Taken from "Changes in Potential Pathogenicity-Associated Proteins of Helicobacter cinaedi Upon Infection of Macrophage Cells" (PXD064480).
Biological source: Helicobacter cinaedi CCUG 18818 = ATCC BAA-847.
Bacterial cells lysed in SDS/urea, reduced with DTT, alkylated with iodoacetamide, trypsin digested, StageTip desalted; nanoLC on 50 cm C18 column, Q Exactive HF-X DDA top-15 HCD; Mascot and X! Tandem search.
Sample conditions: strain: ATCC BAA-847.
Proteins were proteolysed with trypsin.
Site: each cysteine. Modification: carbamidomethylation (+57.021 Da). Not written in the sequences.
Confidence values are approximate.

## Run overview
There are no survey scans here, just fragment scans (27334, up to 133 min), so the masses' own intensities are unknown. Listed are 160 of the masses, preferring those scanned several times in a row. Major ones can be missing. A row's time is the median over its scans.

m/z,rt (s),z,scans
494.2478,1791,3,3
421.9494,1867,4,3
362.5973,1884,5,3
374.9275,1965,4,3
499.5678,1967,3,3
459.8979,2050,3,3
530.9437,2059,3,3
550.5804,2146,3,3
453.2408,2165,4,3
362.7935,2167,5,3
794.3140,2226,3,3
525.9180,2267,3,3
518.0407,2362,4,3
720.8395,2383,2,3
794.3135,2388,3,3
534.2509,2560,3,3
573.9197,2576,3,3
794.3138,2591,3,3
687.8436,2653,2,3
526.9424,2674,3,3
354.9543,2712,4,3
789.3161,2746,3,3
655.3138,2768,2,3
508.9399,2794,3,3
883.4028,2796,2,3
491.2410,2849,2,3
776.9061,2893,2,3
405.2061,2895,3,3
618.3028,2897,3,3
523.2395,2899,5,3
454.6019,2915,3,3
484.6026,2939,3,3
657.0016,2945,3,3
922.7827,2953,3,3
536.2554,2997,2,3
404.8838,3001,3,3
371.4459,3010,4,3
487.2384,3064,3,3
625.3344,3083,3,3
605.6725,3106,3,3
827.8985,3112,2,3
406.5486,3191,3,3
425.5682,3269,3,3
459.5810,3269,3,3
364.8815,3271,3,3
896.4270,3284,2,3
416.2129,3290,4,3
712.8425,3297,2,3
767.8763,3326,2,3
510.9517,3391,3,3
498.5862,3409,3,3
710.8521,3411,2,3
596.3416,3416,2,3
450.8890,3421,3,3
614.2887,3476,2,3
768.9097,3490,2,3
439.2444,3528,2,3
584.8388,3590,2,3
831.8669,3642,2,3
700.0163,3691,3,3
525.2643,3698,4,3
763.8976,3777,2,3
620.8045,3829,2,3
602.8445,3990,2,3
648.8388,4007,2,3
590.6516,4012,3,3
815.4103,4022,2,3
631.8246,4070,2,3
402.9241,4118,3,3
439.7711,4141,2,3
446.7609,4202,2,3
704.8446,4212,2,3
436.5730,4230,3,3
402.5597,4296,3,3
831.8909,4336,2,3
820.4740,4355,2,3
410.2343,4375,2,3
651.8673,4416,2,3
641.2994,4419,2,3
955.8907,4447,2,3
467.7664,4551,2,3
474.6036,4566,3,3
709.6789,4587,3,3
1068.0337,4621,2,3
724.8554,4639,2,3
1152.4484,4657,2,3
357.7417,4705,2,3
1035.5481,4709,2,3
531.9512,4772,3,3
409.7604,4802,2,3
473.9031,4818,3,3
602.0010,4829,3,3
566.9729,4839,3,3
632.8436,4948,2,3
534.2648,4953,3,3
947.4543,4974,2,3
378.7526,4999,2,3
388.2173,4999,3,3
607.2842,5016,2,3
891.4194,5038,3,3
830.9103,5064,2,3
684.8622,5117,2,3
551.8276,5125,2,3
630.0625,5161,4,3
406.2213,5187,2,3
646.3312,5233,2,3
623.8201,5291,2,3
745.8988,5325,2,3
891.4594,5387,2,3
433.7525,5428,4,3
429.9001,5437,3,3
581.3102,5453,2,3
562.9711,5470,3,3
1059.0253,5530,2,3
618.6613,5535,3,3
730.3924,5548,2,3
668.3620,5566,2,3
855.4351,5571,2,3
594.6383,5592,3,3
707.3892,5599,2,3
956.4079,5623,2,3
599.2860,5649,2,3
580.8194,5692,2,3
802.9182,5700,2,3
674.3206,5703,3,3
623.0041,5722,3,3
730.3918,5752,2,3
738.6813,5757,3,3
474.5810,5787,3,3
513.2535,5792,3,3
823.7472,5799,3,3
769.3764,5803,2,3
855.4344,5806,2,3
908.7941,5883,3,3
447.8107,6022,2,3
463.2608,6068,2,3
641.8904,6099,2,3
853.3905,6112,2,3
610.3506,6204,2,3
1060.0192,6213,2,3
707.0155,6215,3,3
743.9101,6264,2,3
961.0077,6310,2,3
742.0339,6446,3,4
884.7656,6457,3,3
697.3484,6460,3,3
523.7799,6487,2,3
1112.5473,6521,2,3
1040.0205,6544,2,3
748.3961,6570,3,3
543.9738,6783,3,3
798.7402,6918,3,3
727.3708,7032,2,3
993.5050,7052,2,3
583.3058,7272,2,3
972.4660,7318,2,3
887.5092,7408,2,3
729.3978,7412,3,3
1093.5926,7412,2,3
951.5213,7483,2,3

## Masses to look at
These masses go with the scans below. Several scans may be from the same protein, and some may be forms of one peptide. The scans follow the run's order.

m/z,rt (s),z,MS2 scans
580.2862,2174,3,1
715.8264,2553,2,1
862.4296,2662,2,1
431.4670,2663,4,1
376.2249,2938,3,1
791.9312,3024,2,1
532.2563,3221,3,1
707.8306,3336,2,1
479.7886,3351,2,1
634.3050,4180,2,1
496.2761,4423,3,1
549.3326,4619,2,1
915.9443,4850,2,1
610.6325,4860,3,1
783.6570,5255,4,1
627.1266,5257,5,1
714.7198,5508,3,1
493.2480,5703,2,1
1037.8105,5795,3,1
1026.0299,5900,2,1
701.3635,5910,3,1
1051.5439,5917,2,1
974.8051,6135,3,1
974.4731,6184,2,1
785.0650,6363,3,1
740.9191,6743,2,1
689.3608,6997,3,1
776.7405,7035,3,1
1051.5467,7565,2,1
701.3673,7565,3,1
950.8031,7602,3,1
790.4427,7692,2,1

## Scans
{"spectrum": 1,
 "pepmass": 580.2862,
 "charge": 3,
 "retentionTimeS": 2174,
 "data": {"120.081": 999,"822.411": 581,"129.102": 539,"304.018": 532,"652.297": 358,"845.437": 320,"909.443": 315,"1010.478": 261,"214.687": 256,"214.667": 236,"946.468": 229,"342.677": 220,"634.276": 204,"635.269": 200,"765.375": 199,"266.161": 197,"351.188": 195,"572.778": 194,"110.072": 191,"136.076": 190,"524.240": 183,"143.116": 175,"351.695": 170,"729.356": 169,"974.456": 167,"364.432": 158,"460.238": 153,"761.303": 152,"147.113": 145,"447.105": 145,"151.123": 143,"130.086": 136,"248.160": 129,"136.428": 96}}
Candidate: KHTNTFTSGIQM(+15.99)ETK [0.99]
Explained peaks: 147.11: y1, 248.16: y2, 524.24: y4, 652.30: y5, 765.38: y6, 822.41: y7, 909.44: y8, 1010.48: y9, 266.16: b2, 729.36: b6, 974.46: b9, 129.10: y1-H2O, 130.09: y1-NH3, 460.24: y4-CH4SO, 634.28: y5-H2O, 635.27: y5-NH3, 845.44: y8-CH4SO, 946.47: a9, 110.07: imm H, 120.08: imm F

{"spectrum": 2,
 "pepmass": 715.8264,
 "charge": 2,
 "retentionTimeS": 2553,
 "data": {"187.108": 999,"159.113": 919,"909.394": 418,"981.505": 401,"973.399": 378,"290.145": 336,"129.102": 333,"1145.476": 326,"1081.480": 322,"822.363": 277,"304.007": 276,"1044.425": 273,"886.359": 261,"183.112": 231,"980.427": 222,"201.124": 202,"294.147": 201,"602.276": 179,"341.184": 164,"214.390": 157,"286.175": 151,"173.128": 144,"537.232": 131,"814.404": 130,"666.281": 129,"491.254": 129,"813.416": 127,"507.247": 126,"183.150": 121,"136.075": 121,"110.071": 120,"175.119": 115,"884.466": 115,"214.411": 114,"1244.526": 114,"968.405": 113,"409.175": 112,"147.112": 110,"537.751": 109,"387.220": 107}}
Candidate: SVVTASGYEQDM(+15.99)K [0.99]
Explained peaks: 147.11: y1, 294.15: y2, 409.18: y3, 537.23: y4, 666.28: y5, 886.36: y7, 973.40: y8, 1044.43: y9, 1145.48: y10, 187.11: b2, 286.18: b3, 387.22: b4, 129.10: y1-H2O, 602.28: y5-CH4SO, 822.36: y7-CH4SO, 909.39: y8-CH4SO, 980.43: y9-CH4SO, 1081.48: y10-CH4SO, 159.11: a2, 173.13: internal VT-CO, 183.11: internal VT-H2O, 201.12: internal VT, 136.08: imm Y

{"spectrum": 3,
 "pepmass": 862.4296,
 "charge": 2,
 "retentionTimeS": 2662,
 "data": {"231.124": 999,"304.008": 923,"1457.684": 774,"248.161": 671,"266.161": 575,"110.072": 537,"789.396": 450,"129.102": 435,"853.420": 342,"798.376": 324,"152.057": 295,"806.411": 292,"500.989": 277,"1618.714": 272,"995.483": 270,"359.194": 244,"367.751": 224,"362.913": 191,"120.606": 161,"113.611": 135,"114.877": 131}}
Candidate: KHTNTFTSGIQMETK via the M+1 peak [0.60]; none of these [0.40]
Explained peaks: 248.16: y2, 806.41: y7, 1457.68: y13, 266.16: b2, 129.10: y1-H2O, 359.19: y3-H2O, 789.40: y7-NH3, 853.42: precursor-NH3++, 110.07: imm H

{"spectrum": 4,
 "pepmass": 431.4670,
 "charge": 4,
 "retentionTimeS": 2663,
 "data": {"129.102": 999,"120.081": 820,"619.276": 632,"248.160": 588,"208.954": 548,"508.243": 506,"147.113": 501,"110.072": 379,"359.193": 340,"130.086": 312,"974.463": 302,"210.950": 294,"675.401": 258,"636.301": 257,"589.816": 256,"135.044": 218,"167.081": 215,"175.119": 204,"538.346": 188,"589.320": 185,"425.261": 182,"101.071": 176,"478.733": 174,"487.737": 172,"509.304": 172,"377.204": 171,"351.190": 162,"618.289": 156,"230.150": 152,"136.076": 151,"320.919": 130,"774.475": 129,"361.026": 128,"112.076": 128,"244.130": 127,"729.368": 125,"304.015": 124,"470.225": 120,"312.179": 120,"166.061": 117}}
Relative to scan 1, this peptide measures about 16.00 Da lighter. The peaks in common include scan 1's b6, b9, y1 and y2. Shifted by that mass: scan 1's y4 to 508.24, y5 to 636.30.
Candidate: KHTNTFTSGIQMETK [0.99]
Explained peaks: 147.11: y1, 248.16: y2, 377.20: y3, 508.24: y4, 636.30: y5, 729.37: b6, 974.46: b9, 487.74: b9++, 129.10: y1-H2O, 130.09: y1-NH3, 230.15: y2-H2O, 359.19: y3-H2O, 618.29: y5-H2O, 619.28: y5-NH3, 478.73: b9-H2O++, 101.07: imm Q, 110.07: imm H, 120.08: imm F

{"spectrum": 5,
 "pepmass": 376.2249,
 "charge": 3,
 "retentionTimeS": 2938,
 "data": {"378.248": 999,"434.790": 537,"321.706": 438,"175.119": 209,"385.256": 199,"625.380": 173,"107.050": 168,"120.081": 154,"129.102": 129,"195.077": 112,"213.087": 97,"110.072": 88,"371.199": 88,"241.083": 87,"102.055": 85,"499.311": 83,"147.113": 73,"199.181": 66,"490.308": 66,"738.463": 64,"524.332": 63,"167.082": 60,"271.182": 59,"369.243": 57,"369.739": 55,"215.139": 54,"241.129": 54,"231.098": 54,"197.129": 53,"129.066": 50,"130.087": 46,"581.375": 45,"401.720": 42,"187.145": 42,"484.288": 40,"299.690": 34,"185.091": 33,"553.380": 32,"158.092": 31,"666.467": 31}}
Candidate: EEILTRPIR [0.99]
Explained peaks: 175.12: y1, 385.26: y3, 271.18: y4++, 321.71: y5++, 378.25: y6++, 434.79: y7++, 499.31: y8++, 158.09: y1-NH3, 524.33: y4-NH3, 625.38: y5-NH3, 738.46: y6-NH3, 369.24: y6-H2O++, 369.74: y6-NH3++, 490.31: y8-H2O++, 241.08: b2-H2O, 102.06: a1, 231.10: a2, 187.15: internal LT-CO, 197.13: internal LT-H2O, 215.14: internal LT

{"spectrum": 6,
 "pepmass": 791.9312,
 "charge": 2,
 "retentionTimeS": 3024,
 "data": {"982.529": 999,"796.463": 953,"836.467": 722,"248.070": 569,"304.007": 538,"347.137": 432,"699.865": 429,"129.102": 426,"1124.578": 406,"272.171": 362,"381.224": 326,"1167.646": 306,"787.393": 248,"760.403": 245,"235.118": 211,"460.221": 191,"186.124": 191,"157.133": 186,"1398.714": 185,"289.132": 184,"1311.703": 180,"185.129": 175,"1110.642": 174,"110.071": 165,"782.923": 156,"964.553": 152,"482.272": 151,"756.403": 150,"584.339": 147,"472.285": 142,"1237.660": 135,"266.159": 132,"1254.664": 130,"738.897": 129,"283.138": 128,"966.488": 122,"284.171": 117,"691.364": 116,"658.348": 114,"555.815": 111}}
Candidate: ALSGSGKGEPINSIPR [0.99]
Explained peaks: 272.17: y2, 472.29: y4, 796.46: y7, 982.53: y9, 1110.64: y10, 555.82: y10++, 1167.65: y11, 584.34: y11++, 1254.66: y12, 1398.71: y14, 699.87: y14++, 756.40: y15++, 185.13: b2, 658.35: b8, 787.39: b9, 1311.70: b14, 1237.66: y12-NH3, 691.36: y14-NH3++, 157.13: a2, 782.92: precursor-H2O++, 186.12: internal GK

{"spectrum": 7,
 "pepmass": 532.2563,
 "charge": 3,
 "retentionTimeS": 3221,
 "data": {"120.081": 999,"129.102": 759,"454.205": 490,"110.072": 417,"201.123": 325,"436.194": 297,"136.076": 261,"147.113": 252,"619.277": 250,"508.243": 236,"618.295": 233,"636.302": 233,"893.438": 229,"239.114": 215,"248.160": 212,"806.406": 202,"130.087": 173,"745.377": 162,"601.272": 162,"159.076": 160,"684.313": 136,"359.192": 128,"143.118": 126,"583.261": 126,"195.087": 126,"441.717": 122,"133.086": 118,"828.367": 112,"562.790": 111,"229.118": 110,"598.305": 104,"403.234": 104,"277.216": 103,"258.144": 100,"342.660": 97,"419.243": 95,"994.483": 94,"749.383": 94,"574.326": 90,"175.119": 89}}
Relative to scan 4, this peptide measures about 128.09 Da lighter. Shared peaks include that scan's y1, y2, y4 and y5. Moved by the same mass: scan 4's b6 to 601.27 (b5 here).
Candidate: HTNTFTSGIQMETK [0.99]
Explained peaks: 147.11: y1, 248.16: y2, 508.24: y4, 636.30: y5, 749.38: y6, 806.41: y7, 893.44: y8, 994.48: y9, 239.11: b2, 454.21: b4, 601.27: b5, 129.10: y1-H2O, 130.09: y1-NH3, 359.19: y3-H2O, 618.30: y5-H2O, 619.28: y5-NH3, 436.19: b4-H2O, 583.26: b5-H2O, 684.31: b6-H2O, 342.66: b6-H2O++, 828.37: b8-H2O, 258.14: internal SGI, 110.07: imm H, 120.08: imm F

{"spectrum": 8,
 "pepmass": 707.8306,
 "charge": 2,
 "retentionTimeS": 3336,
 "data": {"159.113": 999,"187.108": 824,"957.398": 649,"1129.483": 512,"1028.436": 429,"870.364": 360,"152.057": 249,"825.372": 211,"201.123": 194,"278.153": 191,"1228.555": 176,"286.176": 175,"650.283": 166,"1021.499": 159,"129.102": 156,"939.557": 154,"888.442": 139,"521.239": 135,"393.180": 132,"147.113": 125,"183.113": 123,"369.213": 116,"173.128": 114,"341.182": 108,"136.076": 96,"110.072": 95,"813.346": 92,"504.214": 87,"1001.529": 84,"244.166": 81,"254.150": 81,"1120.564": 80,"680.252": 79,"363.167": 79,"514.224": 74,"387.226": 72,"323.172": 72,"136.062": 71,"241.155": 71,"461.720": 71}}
Relative to scan 2, this peptide measures about 15.99 Da lighter. Shared peaks include that scan's b2, b3, b4 and y1. Moved by the same mass: scan 2's y2 to 278.15, y3 to 393.18, y4 to 521.24, y5 to 650.28, y7 to 870.36.
Candidate: SVVTASGYEQDMK [0.99]
Explained peaks: 147.11: y1, 278.15: y2, 393.18: y3, 521.24: y4, 650.28: y5, 813.35: y6, 870.36: y7, 957.40: y8, 1028.44: y9, 1129.48: y10, 1228.56: y11, 187.11: b2, 286.18: b3, 387.23: b4, 129.10: y1-H2O, 504.21: y4-NH3, 369.21: b4-H2O, 159.11: a2, 173.13: internal VT-CO, 183.11: internal VT-H2O, 201.12: internal VT, 136.08: imm Y
Apparently also in the isolation window: TSSTHPDVPVVITTAHTETK, charge 3, m/z 707.70; its peaks: 514.22: b5, 825.37: b8, 888.44: y8, 1001.53: y9, 1021.50: b10, 1120.56: b11

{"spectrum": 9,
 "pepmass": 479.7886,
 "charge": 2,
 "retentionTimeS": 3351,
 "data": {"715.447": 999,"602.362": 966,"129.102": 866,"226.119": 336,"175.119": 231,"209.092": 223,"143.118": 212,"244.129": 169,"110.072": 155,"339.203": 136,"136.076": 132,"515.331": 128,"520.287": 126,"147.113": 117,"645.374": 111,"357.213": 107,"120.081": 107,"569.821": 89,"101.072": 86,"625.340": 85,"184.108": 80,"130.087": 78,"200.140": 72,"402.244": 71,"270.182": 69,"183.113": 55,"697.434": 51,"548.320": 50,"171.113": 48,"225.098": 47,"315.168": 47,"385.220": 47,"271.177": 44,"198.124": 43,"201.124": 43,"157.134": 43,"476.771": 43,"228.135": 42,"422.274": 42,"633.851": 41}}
Candidate: DKLSLNLR [0.99]
Explained peaks: 175.12: y1, 402.24: y3, 515.33: y4, 602.36: y5, 715.45: y6, 422.27: y7++, 244.13: b2, 357.21: b3, 271.18: y2-NH3, 385.22: y3-NH3, 697.43: y6-H2O, 226.12: b2-H2O, 339.20: b3-H2O, 183.11: internal LS-H2O, 200.14: internal LN-CO, 201.12: internal LS, 228.14: internal LN, 315.17: internal SLN

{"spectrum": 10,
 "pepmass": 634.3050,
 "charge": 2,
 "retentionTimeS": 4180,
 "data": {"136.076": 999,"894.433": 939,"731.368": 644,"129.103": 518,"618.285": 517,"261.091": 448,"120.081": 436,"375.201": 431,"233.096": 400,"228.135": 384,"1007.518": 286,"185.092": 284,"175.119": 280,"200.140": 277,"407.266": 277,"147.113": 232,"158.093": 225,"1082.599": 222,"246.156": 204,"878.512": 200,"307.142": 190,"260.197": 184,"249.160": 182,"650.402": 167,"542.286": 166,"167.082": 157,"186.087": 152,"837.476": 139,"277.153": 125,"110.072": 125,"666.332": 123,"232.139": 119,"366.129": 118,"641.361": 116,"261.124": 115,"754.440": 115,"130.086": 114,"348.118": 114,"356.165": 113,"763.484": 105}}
Candidate: EMIYLNEEAR [0.99]
Explained peaks: 175.12: y1, 246.16: y2, 375.20: y3, 618.29: y5, 731.37: y6, 894.43: y7, 1007.52: y8, 261.09: b2, 158.09: y1-NH3, 356.17: b3-H2O, 233.10: a2, 200.14: internal LN-CO, 228.14: internal LN, 249.16: internal IY-CO, 277.15: internal IY, 136.08: imm Y

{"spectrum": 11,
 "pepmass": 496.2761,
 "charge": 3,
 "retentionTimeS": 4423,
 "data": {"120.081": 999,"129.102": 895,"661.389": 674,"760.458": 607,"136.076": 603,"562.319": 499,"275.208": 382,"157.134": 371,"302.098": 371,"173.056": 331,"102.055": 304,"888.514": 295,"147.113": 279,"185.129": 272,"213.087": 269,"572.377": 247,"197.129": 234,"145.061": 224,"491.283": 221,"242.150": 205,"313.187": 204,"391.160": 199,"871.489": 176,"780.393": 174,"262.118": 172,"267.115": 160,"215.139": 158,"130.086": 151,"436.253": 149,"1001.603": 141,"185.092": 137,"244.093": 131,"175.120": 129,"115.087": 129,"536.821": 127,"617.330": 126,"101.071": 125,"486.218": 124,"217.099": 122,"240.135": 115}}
Candidate: DGELALQVVASEKK [0.99]
Explained peaks: 147.11: y1, 275.21: y2, 491.28: y4, 562.32: y5, 661.39: y6, 760.46: y7, 888.51: y8, 1001.60: y9, 536.82: y10++, 173.06: b2, 302.10: b3, 486.22: b5, 129.10: y1-H2O, 130.09: y1-NH3, 871.49: y8-NH3, 145.06: a2, 157.13: internal LA-CO, 185.13: internal LA, 242.15: internal LQ, 313.19: internal ALQ, 101.07: imm Q, 102.06: imm E

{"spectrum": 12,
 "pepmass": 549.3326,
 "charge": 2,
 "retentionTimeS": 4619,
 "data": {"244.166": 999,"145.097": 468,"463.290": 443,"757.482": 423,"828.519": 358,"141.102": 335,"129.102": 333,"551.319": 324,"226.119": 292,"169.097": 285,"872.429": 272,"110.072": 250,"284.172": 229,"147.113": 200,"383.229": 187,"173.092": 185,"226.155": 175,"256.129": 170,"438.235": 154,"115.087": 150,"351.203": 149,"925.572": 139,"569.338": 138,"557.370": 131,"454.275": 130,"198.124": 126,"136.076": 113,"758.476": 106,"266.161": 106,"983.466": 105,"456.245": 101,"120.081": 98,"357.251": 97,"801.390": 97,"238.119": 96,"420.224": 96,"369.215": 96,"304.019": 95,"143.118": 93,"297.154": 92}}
Candidate: TAPASISIIPK [0.99]
Explained peaks: 147.11: y1, 244.17: y2, 357.25: y3, 557.37: y5, 757.48: y7, 828.52: y8, 925.57: y9, 463.29: y9++, 173.09: b2, 129.10: y1-H2O, 226.16: y2-H2O, 145.10: a2, 141.10: internal AP-CO, 169.10: internal AP, 238.12: internal PAS-H2O, 256.13: internal PAS, 369.22: internal PASI, 456.25: internal PASIS

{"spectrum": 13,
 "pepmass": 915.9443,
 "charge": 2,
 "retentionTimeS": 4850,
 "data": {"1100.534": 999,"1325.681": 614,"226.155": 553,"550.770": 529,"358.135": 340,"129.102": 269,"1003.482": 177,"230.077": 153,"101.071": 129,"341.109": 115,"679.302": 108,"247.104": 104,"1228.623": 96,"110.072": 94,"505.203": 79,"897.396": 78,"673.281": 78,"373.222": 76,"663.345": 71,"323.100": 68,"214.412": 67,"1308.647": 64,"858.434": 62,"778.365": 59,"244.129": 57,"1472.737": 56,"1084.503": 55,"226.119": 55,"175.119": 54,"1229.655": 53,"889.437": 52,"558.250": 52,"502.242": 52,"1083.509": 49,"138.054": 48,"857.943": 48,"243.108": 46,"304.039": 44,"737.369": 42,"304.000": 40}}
Candidate: DNQFPKPPQVGGMMQR via the M+1 peak [0.99]
Explained peaks: 175.12: y1, 679.30: y6, 778.37: y7, 1003.48: y9, 502.24: y9++, 1100.53: y10, 550.77: y10++, 1228.62: y11, 1325.68: y12, 663.35: y12++, 1472.74: y13, 230.08: b2, 358.14: b3, 505.20: b4, 1083.51: y10-NH3, 1308.65: y12-NH3, 341.11: b3-NH3, 226.12: internal PQ, 226.16: internal PK, 243.11: internal NQ, 373.22: internal FPK, 101.07: imm Q, 1084.50: y10-NH3 M+1

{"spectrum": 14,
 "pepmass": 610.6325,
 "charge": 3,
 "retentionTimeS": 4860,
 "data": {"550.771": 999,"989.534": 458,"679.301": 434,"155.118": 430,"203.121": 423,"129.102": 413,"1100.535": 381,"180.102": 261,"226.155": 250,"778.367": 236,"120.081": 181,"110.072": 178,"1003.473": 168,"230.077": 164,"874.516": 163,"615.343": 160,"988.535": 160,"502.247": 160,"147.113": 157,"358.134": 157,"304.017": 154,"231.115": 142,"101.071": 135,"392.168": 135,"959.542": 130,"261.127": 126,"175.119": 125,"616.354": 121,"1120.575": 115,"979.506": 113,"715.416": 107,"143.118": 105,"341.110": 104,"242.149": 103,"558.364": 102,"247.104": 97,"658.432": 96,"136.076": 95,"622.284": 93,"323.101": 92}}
Candidate: DNQFPKPPQVGGMMQR [0.99]
Explained peaks: 175.12: y1, 622.28: y5, 679.30: y6, 778.37: y7, 1003.47: y9, 502.25: y9++, 1100.54: y10, 550.77: y10++, 230.08: b2, 358.13: b3, 341.11: b3-NH3, 101.07: imm Q, 120.08: imm F

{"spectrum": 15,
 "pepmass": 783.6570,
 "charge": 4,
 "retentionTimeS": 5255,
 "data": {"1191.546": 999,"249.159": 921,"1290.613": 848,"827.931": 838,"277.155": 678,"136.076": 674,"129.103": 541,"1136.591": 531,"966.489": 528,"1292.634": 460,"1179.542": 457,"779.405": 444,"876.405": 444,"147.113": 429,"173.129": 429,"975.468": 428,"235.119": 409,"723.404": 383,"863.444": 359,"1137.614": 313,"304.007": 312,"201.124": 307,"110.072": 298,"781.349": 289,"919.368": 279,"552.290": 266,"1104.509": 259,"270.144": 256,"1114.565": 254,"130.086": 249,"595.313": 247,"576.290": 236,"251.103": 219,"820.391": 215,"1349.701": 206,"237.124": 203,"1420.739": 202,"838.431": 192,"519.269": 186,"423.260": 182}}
Candidate: LSSYVQHSYNLIAPHANVGIGADKGDYIK via the M+1 peak [0.99]
Explained peaks: 147.11: y1, 423.26: y3, 595.31: y5, 723.40: y6, 838.43: y7, 966.49: y9, 1136.59: y11, 1349.70: y13, 1420.74: y14, 779.41: y15++, 827.93: y16++, 552.29: y16+++, 863.44: y17++, 201.12: b2, 1179.54: b10, 1292.63: b11, 129.10: y1-H2O, 130.09: y1-NH3, 270.14: b3-H2O, 173.13: a2, 235.12: internal PH, 249.16: internal YI-CO, 251.10: internal SY, 277.16: internal YI, 519.27: internal PHANV, 576.29: internal PHANVG, 110.07: imm H, 136.08: imm Y

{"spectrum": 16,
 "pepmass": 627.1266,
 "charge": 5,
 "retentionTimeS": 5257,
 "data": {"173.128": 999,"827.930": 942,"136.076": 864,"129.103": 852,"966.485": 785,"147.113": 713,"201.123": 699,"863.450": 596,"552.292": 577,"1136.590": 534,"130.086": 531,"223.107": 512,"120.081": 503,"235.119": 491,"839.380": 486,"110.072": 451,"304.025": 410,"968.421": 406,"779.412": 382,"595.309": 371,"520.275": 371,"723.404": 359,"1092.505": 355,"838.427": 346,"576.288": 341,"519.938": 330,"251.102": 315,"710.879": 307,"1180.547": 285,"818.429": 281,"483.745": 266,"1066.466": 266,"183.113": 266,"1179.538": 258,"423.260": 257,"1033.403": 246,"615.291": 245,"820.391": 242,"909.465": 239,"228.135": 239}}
Candidate: LSSYVQHSYNLIAPHANVGIGADKGDYIK via the M+1 peak [0.98]
Explained peaks: 147.11: y1, 423.26: y3, 595.31: y5, 723.40: y6, 838.43: y7, 909.47: y8, 966.49: y9, 483.75: y9++, 1136.59: y11, 710.88: y14++, 779.41: y15++, 519.94: y15+++, 827.93: y16++, 552.29: y16+++, 863.45: y17++, 818.43: y23+++, 201.12: b2, 1179.54: b10, 129.10: y1-H2O, 130.09: y1-NH3, 520.28: y4-H2O, 183.11: b2-H2O, 173.13: a2, 223.11: internal SY-CO, 228.14: internal VQ, 235.12: internal PH, 251.10: internal SY, 576.29: internal PHANVG, 110.07: imm H, 136.08: imm Y, 1180.55: b10 M+1

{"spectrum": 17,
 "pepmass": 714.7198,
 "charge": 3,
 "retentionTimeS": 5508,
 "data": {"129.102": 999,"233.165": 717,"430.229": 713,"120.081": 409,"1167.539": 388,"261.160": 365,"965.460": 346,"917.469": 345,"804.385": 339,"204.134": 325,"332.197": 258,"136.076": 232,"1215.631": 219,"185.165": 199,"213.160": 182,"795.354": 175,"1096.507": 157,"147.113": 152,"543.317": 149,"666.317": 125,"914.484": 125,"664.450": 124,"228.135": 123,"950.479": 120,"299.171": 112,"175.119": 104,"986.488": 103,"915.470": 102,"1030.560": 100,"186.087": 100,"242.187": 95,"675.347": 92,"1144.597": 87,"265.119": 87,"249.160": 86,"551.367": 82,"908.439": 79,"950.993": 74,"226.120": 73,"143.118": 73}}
Candidate: LKANDESIDKLEEILPEGK via the M+1 peak [0.90]
Explained peaks: 147.11: y1, 204.13: y2, 430.23: y4, 543.32: y5, 914.48: y8, 950.48: y17++, 242.19: b2, 986.49: b9, 129.10: y1-H2O

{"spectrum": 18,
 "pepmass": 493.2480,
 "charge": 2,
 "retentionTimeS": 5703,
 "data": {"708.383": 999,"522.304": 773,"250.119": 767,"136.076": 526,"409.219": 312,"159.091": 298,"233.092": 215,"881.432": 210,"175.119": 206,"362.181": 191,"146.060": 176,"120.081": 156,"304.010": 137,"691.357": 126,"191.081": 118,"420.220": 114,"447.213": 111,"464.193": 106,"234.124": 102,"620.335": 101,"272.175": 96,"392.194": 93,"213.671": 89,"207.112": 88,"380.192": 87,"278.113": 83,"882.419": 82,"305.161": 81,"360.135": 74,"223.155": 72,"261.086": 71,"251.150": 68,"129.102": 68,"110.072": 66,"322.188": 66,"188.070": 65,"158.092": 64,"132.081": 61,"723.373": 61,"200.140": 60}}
Candidate: NYWISFR [0.99]
Explained peaks: 175.12: y1, 322.19: y2, 409.22: y3, 522.30: y4, 708.38: y5, 278.11: b2, 464.19: b3, 158.09: y1-NH3, 305.16: y2-NH3, 392.19: y3-NH3, 691.36: y5-NH3, 261.09: b2-NH3, 250.12: a2, 120.08: imm F, 136.08: imm Y, 159.09: imm W

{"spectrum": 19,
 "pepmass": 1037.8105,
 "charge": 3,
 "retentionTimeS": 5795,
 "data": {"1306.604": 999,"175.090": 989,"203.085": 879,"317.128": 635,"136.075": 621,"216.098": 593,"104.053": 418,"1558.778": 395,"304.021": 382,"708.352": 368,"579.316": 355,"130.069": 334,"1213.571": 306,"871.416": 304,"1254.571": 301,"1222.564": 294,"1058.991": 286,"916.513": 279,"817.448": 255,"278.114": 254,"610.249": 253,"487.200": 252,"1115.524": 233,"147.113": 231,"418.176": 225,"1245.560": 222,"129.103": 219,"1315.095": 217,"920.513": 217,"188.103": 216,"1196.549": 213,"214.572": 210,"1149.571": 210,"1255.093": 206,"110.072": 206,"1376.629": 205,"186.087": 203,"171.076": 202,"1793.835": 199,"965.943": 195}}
Candidate: no confident match

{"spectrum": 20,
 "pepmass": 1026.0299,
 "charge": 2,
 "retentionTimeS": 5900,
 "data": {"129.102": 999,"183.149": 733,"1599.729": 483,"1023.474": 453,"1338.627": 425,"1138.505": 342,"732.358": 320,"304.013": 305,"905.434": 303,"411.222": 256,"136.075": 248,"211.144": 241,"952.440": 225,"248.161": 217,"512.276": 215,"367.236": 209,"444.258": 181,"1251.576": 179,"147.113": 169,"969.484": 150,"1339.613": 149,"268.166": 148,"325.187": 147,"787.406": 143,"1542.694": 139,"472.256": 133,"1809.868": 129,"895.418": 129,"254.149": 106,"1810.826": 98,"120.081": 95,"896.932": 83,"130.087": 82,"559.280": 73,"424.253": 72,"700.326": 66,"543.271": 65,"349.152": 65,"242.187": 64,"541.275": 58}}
Candidate: IKPIGGFSLDAGYGYTYTK [0.99]
Explained peaks: 147.11: y1, 248.16: y2, 411.22: y3, 512.28: y4, 732.36: y6, 895.42: y7, 952.44: y8, 1023.47: y9, 1138.51: y10, 1251.58: y11, 1338.63: y12, 1542.69: y14, 1599.73: y15, 1809.87: y17, 905.43: y17++, 969.48: y18++, 242.19: b2, 129.10: y1-H2O, 130.09: y1-NH3, 896.93: y17-NH3++, 183.15: internal PI-CO, 211.14: internal PI, 268.17: internal PIG, 325.19: internal PIGG, 349.15: internal GGFS, 472.26: internal PIGGF, 120.08: imm F, 136.08: imm Y

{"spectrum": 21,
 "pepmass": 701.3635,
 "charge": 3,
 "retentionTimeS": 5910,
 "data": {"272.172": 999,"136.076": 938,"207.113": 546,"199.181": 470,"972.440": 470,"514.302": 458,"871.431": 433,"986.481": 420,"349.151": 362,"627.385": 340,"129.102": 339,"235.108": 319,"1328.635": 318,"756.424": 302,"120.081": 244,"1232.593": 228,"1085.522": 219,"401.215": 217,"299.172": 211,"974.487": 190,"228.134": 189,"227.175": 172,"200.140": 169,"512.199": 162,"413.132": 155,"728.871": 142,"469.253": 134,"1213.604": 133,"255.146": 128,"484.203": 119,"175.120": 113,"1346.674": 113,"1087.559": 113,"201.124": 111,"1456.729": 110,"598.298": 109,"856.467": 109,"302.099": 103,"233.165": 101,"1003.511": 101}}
Candidate: YANLALKDNLDDELIEPR [0.99]
Explained peaks: 175.12: y1, 272.17: y2, 401.22: y3, 514.30: y4, 627.39: y5, 756.42: y6, 986.48: y8, 1213.60: y10, 1328.64: y11, 1456.73: y12, 728.87: y12++, 235.11: b2, 349.15: b3, 1003.51: b9, 1346.67: b12, 255.15: y2-NH3, 598.30: y10-H2O++, 207.11: a2, 199.18: internal LI-CO, 200.14: internal NL-CO, 227.18: internal LI, 228.13: internal NL, 299.17: internal ANL, 136.08: imm Y

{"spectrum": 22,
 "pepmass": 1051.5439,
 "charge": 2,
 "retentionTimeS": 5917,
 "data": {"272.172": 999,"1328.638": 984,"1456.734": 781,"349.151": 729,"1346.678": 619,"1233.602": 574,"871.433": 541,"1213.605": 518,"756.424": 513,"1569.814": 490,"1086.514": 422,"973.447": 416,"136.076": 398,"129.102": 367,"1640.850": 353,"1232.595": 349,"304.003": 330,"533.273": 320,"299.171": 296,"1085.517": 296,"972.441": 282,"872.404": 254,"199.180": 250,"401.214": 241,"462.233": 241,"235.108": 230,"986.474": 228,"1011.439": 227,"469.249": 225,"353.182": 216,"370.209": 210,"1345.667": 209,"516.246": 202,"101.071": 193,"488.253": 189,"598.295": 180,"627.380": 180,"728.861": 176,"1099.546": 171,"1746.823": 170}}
The same neutral mass as scan 21, at another charge and at about the same time. The peaks in common include that scan's y3, y5, y6, y8, y10, y11, y12 and y12++.
Candidate: YANLALKDNLDDELIEPR [0.99]
Explained peaks: 272.17: y2, 401.21: y3, 627.38: y5, 756.42: y6, 986.47: y8, 1213.61: y10, 1328.64: y11, 1456.73: y12, 728.86: y12++, 1569.81: y13, 1640.85: y14, 235.11: b2, 349.15: b3, 462.23: b4, 533.27: b5, 1346.68: b12, 598.30: y10-H2O++, 516.25: b5-NH3, 299.17: internal ANL, 370.21: internal ANLA, 136.08: imm Y

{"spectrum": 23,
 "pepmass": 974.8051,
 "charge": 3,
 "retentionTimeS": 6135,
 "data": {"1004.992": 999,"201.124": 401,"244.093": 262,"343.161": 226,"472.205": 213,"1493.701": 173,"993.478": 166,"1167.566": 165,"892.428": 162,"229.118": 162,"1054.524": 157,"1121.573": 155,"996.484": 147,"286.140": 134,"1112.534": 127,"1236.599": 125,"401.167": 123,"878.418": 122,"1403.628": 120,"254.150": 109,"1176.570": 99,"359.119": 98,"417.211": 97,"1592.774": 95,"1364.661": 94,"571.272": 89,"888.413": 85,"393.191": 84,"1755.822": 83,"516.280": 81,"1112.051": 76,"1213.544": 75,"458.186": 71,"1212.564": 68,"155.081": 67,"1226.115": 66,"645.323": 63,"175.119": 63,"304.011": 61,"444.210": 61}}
Candidate: DIGDAVQDVPGVYVEQDKTGQNSISMR via the M+1 peak [0.95]
Explained peaks: 175.12: y1, 393.19: y3, 892.43: y8, 993.48: y9, 1121.57: y10, 1236.60: y11, 1364.66: y12, 1493.70: y13, 1592.77: y14, 1755.82: y15, 878.42: y15++, 1004.99: y18++, 1054.52: y19++, 229.12: b2, 286.14: b3, 401.17: b4, 472.21: b5, 571.27: b6, 996.48: y18-NH3++, 1167.57: y21-NH3++, 201.12: a2, 444.21: a5, 155.08: internal PG, 244.09: internal QD, 254.15: internal VPG, 343.16: internal VQD, 417.21: internal PGVY, 516.28: internal PGVYV, 645.32: internal PGVYVE

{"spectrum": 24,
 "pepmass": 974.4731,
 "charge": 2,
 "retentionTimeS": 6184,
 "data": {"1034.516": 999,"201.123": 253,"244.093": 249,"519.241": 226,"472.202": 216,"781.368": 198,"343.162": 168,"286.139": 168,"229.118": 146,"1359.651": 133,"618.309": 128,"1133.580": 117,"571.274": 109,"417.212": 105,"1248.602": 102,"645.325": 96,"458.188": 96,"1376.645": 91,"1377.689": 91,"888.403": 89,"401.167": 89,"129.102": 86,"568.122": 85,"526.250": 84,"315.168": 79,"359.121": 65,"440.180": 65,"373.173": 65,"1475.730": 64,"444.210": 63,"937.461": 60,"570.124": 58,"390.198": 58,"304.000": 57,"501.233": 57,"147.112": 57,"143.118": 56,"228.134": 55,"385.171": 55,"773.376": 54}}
Candidate: DIGDAVQDVPGVYVEQDK via the M+1 peak [0.99]
Explained peaks: 147.11: y1, 390.20: y3, 519.24: y4, 618.31: y5, 781.37: y6, 937.46: y8, 1034.52: y9, 1133.58: y10, 1248.60: y11, 1376.65: y12, 1475.73: y13, 229.12: b2, 286.14: b3, 401.17: b4, 472.20: b5, 571.27: b6, 129.10: y1-H2O, 373.17: y3-NH3, 501.23: y4-H2O, 1359.65: y12-NH3, 201.12: a2, 444.21: a5, 228.13: internal VQ, 244.09: internal QD, 343.16: internal VQD, 417.21: internal PGVY, 645.33: internal PGVYVE

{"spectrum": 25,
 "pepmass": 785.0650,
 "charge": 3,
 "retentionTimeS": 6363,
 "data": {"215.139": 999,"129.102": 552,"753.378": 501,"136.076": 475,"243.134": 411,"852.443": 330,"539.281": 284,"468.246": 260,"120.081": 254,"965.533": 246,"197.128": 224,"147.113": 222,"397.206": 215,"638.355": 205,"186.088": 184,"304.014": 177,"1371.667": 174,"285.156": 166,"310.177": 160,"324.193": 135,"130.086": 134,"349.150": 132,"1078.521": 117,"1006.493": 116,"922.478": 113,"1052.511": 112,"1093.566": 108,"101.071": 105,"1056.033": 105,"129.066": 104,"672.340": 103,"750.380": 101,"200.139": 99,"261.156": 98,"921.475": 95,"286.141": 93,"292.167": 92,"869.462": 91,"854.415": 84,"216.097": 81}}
Candidate: EIVGQYYKDYQLVDVAASYK via the M+1 peak [0.99]
Explained peaks: 147.11: y1, 310.18: y2, 397.21: y3, 468.25: y4, 539.28: y5, 638.36: y6, 753.38: y7, 852.44: y8, 965.53: y9, 1371.67: y12, 750.38: y13++, 243.13: b2, 129.10: y1-H2O, 130.09: y1-NH3, 292.17: y2-H2O, 324.19: b3-H2O, 672.34: b6-H2O, 1078.52: b9-H2O, 215.14: a2, 186.09: internal GQ, 285.16: internal VGQ, 286.14: internal DVA, 349.15: internal GQY, 101.07: imm Q, 136.08: imm Y

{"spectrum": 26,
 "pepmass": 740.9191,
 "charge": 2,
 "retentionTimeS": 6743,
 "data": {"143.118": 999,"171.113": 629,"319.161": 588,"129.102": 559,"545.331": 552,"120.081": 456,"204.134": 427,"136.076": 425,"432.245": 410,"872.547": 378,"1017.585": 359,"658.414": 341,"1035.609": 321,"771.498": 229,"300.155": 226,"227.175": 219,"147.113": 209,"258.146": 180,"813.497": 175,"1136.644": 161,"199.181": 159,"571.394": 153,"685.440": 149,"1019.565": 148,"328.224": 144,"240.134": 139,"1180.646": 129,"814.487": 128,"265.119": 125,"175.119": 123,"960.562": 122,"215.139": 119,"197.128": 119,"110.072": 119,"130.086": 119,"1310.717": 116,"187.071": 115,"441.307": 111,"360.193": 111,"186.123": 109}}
Candidate: GLSSTYTLILIDGK [0.99]
Explained peaks: 147.11: y1, 204.13: y2, 319.16: y3, 432.25: y4, 545.33: y5, 658.41: y6, 771.50: y7, 872.55: y8, 1035.61: y9, 1310.72: y12, 171.11: b2, 258.15: b3, 129.10: y1-H2O, 130.09: y1-NH3, 186.12: y2-H2O, 240.13: b3-H2O, 143.12: a2, 197.13: internal TL-H2O, 199.18: internal LI-CO, 215.14: internal TL, 227.18: internal LI, 265.12: internal TY, 328.22: internal TLI, 441.31: internal TLIL, 136.08: imm Y
Apparently also in the isolation window: LGEYGFQNALIVR, charge 2, m/z 740.40; its peaks: 175.12: y1, 300.16: b3, 571.39: y5, 685.44: y6, 813.50: y7, 960.56: y8, 1017.59: y9, 1180.65: y10

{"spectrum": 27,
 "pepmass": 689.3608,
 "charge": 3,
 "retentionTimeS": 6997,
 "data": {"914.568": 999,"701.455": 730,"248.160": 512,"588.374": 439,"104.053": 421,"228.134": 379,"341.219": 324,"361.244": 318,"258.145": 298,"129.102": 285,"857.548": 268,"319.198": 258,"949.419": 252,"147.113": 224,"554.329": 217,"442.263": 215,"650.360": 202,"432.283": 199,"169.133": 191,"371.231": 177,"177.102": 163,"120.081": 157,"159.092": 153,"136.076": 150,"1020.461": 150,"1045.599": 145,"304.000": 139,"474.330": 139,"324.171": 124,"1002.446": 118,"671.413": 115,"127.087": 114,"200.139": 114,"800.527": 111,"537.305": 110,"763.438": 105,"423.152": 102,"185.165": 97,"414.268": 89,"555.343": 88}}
Candidate: GPASTIYGSDAMGGVINIITK via the M+1 peak [0.99]
Explained peaks: 147.11: y1, 248.16: y2, 361.24: y3, 474.33: y4, 588.37: y5, 701.46: y6, 800.53: y7, 857.55: y8, 914.57: y9, 1045.60: y10, 949.42: b10, 1020.46: b11, 129.10: y1-H2O, 1002.45: b11-H2O, 127.09: a2, 200.14: internal IN-CO, 228.13: internal IN, 341.22: internal INI, 423.15: internal YGSD, 442.26: internal NIIT, 104.05: imm M, 136.08: imm Y

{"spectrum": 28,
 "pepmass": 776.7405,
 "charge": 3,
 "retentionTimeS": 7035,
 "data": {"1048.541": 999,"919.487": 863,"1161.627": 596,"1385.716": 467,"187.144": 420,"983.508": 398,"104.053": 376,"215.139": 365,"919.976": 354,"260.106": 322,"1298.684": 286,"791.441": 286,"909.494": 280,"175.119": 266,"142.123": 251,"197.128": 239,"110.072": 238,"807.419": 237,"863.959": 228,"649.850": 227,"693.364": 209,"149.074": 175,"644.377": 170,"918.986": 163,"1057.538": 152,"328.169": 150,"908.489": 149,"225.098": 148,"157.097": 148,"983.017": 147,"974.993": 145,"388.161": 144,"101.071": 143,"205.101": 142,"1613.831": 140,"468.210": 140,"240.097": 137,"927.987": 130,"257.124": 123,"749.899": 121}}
Candidate: LTMQQLDISHIEQFNELLR [0.99]
Explained peaks: 175.12: y1, 644.38: y5, 791.44: y6, 1048.54: y8, 1161.63: y9, 1298.68: y10, 649.85: y10++, 1385.72: y11, 693.36: y11++, 749.90: y12++, 1613.83: y13, 807.42: y13++, 863.96: y14++, 927.99: y15++, 1057.54: y17++, 215.14: b2, 918.99: y15-H2O++, 983.02: y16-H2O++, 983.51: y16-NH3++, 197.13: b2-H2O, 328.17: b3-H2O, 187.14: a2, 225.10: internal SH, 257.12: internal QQ, 260.11: internal MQ, 388.16: internal MQQ, 101.07: imm Q, 104.05: imm M, 110.07: imm H

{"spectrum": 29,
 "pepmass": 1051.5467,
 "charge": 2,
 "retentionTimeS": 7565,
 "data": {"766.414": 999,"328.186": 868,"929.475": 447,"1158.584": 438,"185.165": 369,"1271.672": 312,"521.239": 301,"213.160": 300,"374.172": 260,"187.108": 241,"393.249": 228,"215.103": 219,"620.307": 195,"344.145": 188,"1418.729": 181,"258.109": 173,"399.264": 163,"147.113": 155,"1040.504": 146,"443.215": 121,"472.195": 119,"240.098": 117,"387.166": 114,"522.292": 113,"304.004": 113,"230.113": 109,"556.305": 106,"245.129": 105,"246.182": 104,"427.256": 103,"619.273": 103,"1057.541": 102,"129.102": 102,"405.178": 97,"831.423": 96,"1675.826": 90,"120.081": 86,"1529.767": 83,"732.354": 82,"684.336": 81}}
Candidate: IVDVEQFLTQYPFEFVK [0.99]
Explained peaks: 147.11: y1, 246.18: y2, 393.25: y3, 522.29: y4, 766.41: y6, 929.48: y7, 1057.54: y8, 1158.58: y9, 1271.67: y10, 1418.73: y11, 1675.83: y13, 213.16: b2, 328.19: b3, 427.26: b4, 556.31: b5, 831.42: b7, 129.10: y1-H2O, 1040.50: y8-NH3, 1529.77: y12-NH3, 185.17: a2, 187.11: internal VD-CO, 215.10: internal VD, 230.11: internal TQ, 240.10: internal EQ-H2O, 245.13: internal PF, 258.11: internal EQ, 344.15: internal DVE, 374.17: internal PFE, 387.17: internal EQF-H2O, 405.18: internal EQF, 443.22: internal VDVE, 521.24: internal PFEF, 620.31: internal PFEFV, 120.08: imm F

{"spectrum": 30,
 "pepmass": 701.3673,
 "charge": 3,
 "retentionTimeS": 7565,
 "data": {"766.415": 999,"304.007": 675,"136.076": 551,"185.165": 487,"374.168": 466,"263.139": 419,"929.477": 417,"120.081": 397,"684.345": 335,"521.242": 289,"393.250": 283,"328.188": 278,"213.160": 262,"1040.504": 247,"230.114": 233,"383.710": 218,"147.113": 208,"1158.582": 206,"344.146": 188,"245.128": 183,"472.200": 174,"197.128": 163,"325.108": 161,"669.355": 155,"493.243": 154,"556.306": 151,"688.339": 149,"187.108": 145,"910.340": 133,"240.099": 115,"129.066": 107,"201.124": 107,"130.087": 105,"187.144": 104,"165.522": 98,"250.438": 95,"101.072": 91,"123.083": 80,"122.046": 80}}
Same neutral mass as scan 29, in a different charge state and at about the same time. Recurring here: that scan's b2, b3, y1, y3, y6, y7 and y9.
Candidate: IVDVEQFLTQYPFEFVK [0.99]
Explained peaks: 147.11: y1, 393.25: y3, 197.13: y3++, 669.36: y5, 766.42: y6, 383.71: y6++, 929.48: y7, 1158.58: y9, 213.16: b2, 328.19: b3, 130.09: y1-NH3, 1040.50: y8-NH3, 185.17: a2, 230.11: internal TQ, 245.13: internal PF, 344.15: internal DVE, 374.17: internal PFE, 472.20: internal DVEQ, 521.24: internal PFEF, 101.07: imm Q, 120.08: imm F, 136.08: imm Y

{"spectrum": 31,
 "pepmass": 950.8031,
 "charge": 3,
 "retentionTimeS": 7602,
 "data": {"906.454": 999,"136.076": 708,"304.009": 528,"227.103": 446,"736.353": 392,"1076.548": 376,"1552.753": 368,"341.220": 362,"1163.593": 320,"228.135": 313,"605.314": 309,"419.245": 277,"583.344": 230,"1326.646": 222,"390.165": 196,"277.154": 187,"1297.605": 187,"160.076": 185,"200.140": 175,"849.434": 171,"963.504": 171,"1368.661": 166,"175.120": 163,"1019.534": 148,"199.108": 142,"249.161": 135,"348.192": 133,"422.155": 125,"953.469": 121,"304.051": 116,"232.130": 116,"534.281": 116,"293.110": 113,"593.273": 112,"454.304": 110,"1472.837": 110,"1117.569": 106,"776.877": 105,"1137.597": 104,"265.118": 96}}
Candidate: IYAMGGITGVATYPEYSGIGLMADLMR [0.99]
Explained peaks: 175.12: y1, 419.25: y3, 534.28: y4, 605.31: y5, 736.35: y6, 849.43: y7, 906.45: y8, 1019.53: y9, 1076.55: y10, 1163.59: y11, 1326.65: y12, 1552.75: y14, 776.88: y14++, 277.15: b2, 348.19: b3, 593.27: b6, 963.50: b10, 1117.57: b12-H2O, 249.16: a2, 199.11: internal PE-CO, 227.10: internal PE, 228.14: internal GGI, 265.12: internal TY, 341.22: internal GIGL, 390.17: internal YPE, 136.08: imm Y

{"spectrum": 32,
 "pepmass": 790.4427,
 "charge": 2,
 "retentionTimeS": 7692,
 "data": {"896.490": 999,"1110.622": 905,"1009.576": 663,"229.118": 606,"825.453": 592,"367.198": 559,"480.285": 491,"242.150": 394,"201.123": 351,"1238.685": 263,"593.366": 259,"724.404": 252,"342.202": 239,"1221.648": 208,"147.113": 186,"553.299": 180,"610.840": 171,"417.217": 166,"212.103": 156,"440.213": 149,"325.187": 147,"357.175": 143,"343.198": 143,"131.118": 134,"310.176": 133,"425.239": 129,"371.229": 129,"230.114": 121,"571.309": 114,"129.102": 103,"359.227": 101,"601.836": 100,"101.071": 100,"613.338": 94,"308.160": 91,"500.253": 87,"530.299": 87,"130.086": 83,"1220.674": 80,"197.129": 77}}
Candidate: LDIQTLATMLLGYK [0.99]
Explained peaks: 147.11: y1, 310.18: y2, 367.20: y3, 480.29: y4, 593.37: y5, 724.40: y6, 825.45: y7, 896.49: y8, 1009.58: y9, 1110.62: y10, 1238.69: y11, 229.12: b2, 342.20: b3, 571.31: b5, 129.10: y1-H2O, 130.09: y1-NH3, 1220.67: y11-H2O, 1221.65: y11-NH3, 610.84: y11-H2O++, 553.30: b5-H2O, 201.12: a2, 212.10: internal QT-H2O, 230.11: internal QT, 242.15: internal IQ, 325.19: internal IQT-H2O, 343.20: internal IQT, 357.18: internal DIQ, 417.22: internal LATM, 101.07: imm Q

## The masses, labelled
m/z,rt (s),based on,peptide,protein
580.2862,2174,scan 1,KHTNTFTSGIQM(+15.99)ETK,TonB-dependent receptor plug domain protein (A0ABN0B9M2)
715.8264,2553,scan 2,SVVTASGYEQDM(+15.99)K,TonB-dependent receptor plug domain protein (A0ABN0B9M2)
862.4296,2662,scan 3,KHTNTFTSGIQMETK via the M+1 peak (uncertain),"TonB-dependent receptor plug domain protein (A0ABN0B9M2), if the peptide is right"
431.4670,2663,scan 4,KHTNTFTSGIQMETK,TonB-dependent receptor plug domain protein (A0ABN0B9M2)
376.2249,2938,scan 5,EEILTRPIR,TonB-dependent receptor plug domain protein (A0ABN0B9M2)
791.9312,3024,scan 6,ALSGSGKGEPINSIPR,TonB-dependent receptor plug domain protein (A0ABN0B9M2)
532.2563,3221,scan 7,HTNTFTSGIQMETK,TonB-dependent receptor plug domain protein (A0ABN0B9M2)
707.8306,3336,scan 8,SVVTASGYEQDMK,TonB-dependent receptor plug domain protein (A0ABN0B9M2)
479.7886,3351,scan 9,DKLSLNLR,TonB-dependent receptor plug domain protein (A0ABN0B9M2)
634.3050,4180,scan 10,EMIYLNEEAR,"Acetyltransferase, GNAT family (A0AAI8QGE6)"
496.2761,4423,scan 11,DGELALQVVASEKK,"Acetyltransferase, GNAT family (A0AAI8QGE6)"
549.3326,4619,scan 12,TAPASISIIPK,TonB-dependent receptor plug domain protein (A0ABN0B9M2)
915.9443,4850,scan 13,DNQFPKPPQVGGMMQR via the M+1 peak,"Acetyltransferase, GNAT family (A0AAI8QGE6)"
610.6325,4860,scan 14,DNQFPKPPQVGGMMQR,"Acetyltransferase, GNAT family (A0AAI8QGE6)"
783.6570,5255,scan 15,LSSYVQHSYNLIAPHANVGIGADKGDYIK via the M+1 peak,TonB-dependent receptor plug domain protein (A0ABN0B9M2)
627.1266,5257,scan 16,LSSYVQHSYNLIAPHANVGIGADKGDYIK via the M+1 peak,TonB-dependent receptor plug domain protein (A0ABN0B9M2)
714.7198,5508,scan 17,LKANDESIDKLEEILPEGK via the M+1 peak,"Acetyltransferase, GNAT family (A0AAI8QGE6)"
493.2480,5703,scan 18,NYWISFR,TonB-dependent receptor plug domain protein (A0ABN0B9M2)
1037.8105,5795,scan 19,unknown,-
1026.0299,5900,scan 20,IKPIGGFSLDAGYGYTYTK,TonB-dependent receptor plug domain protein (A0ABN0B9M2)
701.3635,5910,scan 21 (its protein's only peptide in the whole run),YANLALKDNLDDELIEPR,fixQ (rests on one peptide)
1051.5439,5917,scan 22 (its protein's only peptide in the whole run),YANLALKDNLDDELIEPR,fixQ (rests on one peptide)
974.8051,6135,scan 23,DIGDAVQDVPGVYVEQDKTGQNSISMR via the M+1 peak,TonB-dependent receptor plug domain protein (A0ABN0B9M2)
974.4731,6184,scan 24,DIGDAVQDVPGVYVEQDK via the M+1 peak,TonB-dependent receptor plug domain protein (A0ABN0B9M2)
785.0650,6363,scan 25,EIVGQYYKDYQLVDVAASYK via the M+1 peak,TonB-dependent receptor plug domain protein (A0ABN0B9M2)
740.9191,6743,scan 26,GLSSTYTLILIDGK,TonB-dependent receptor plug domain protein (A0ABN0B9M2)
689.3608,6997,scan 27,GPASTIYGSDAMGGVINIITK via the M+1 peak,TonB-dependent receptor plug domain protein (A0ABN0B9M2)
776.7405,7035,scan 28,LTMQQLDISHIEQFNELLR,"Acetyltransferase, GNAT family (A0AAI8QGE6)"
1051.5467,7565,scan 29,IVDVEQFLTQYPFEFVK,"Acetyltransferase, GNAT family (A0AAI8QGE6)"
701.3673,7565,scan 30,IVDVEQFLTQYPFEFVK,"Acetyltransferase, GNAT family (A0AAI8QGE6)"
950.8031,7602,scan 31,IYAMGGITGVATYPEYSGIGLMADLMR,"Acetyltransferase, GNAT family (A0AAI8QGE6)"
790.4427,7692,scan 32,LDIQTLATMLLGYK,"Acetyltransferase, GNAT family (A0AAI8QGE6)"

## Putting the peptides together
- Scans 1, 2, 4, 5, 6, 7, 8, 9, 12, 15, 16, 18, 20, 23, 24, 25, 26 and 27: 15 peptides of TonB-dependent receptor plug domain protein (HCCG_00801, A0ABN0B9M2). These scans cover residues 6-79, 113-148, 173-180, 278-306, 532-566, 607-626 and 678-684 of its 687 residues. Scan 3 may belong here too.
- Scans 10, 11, 13, 14, 17, 28, 29, 30, 31 and 32: 8 peptides of Acetyltransferase, GNAT family (HCBAA847_1346, A0AAI8QGE6). These scans cover residues 10-28, 87-113, 155-170, 240-249, 297-313, 340-353, 363-376 and 387-405 of its 412 residues.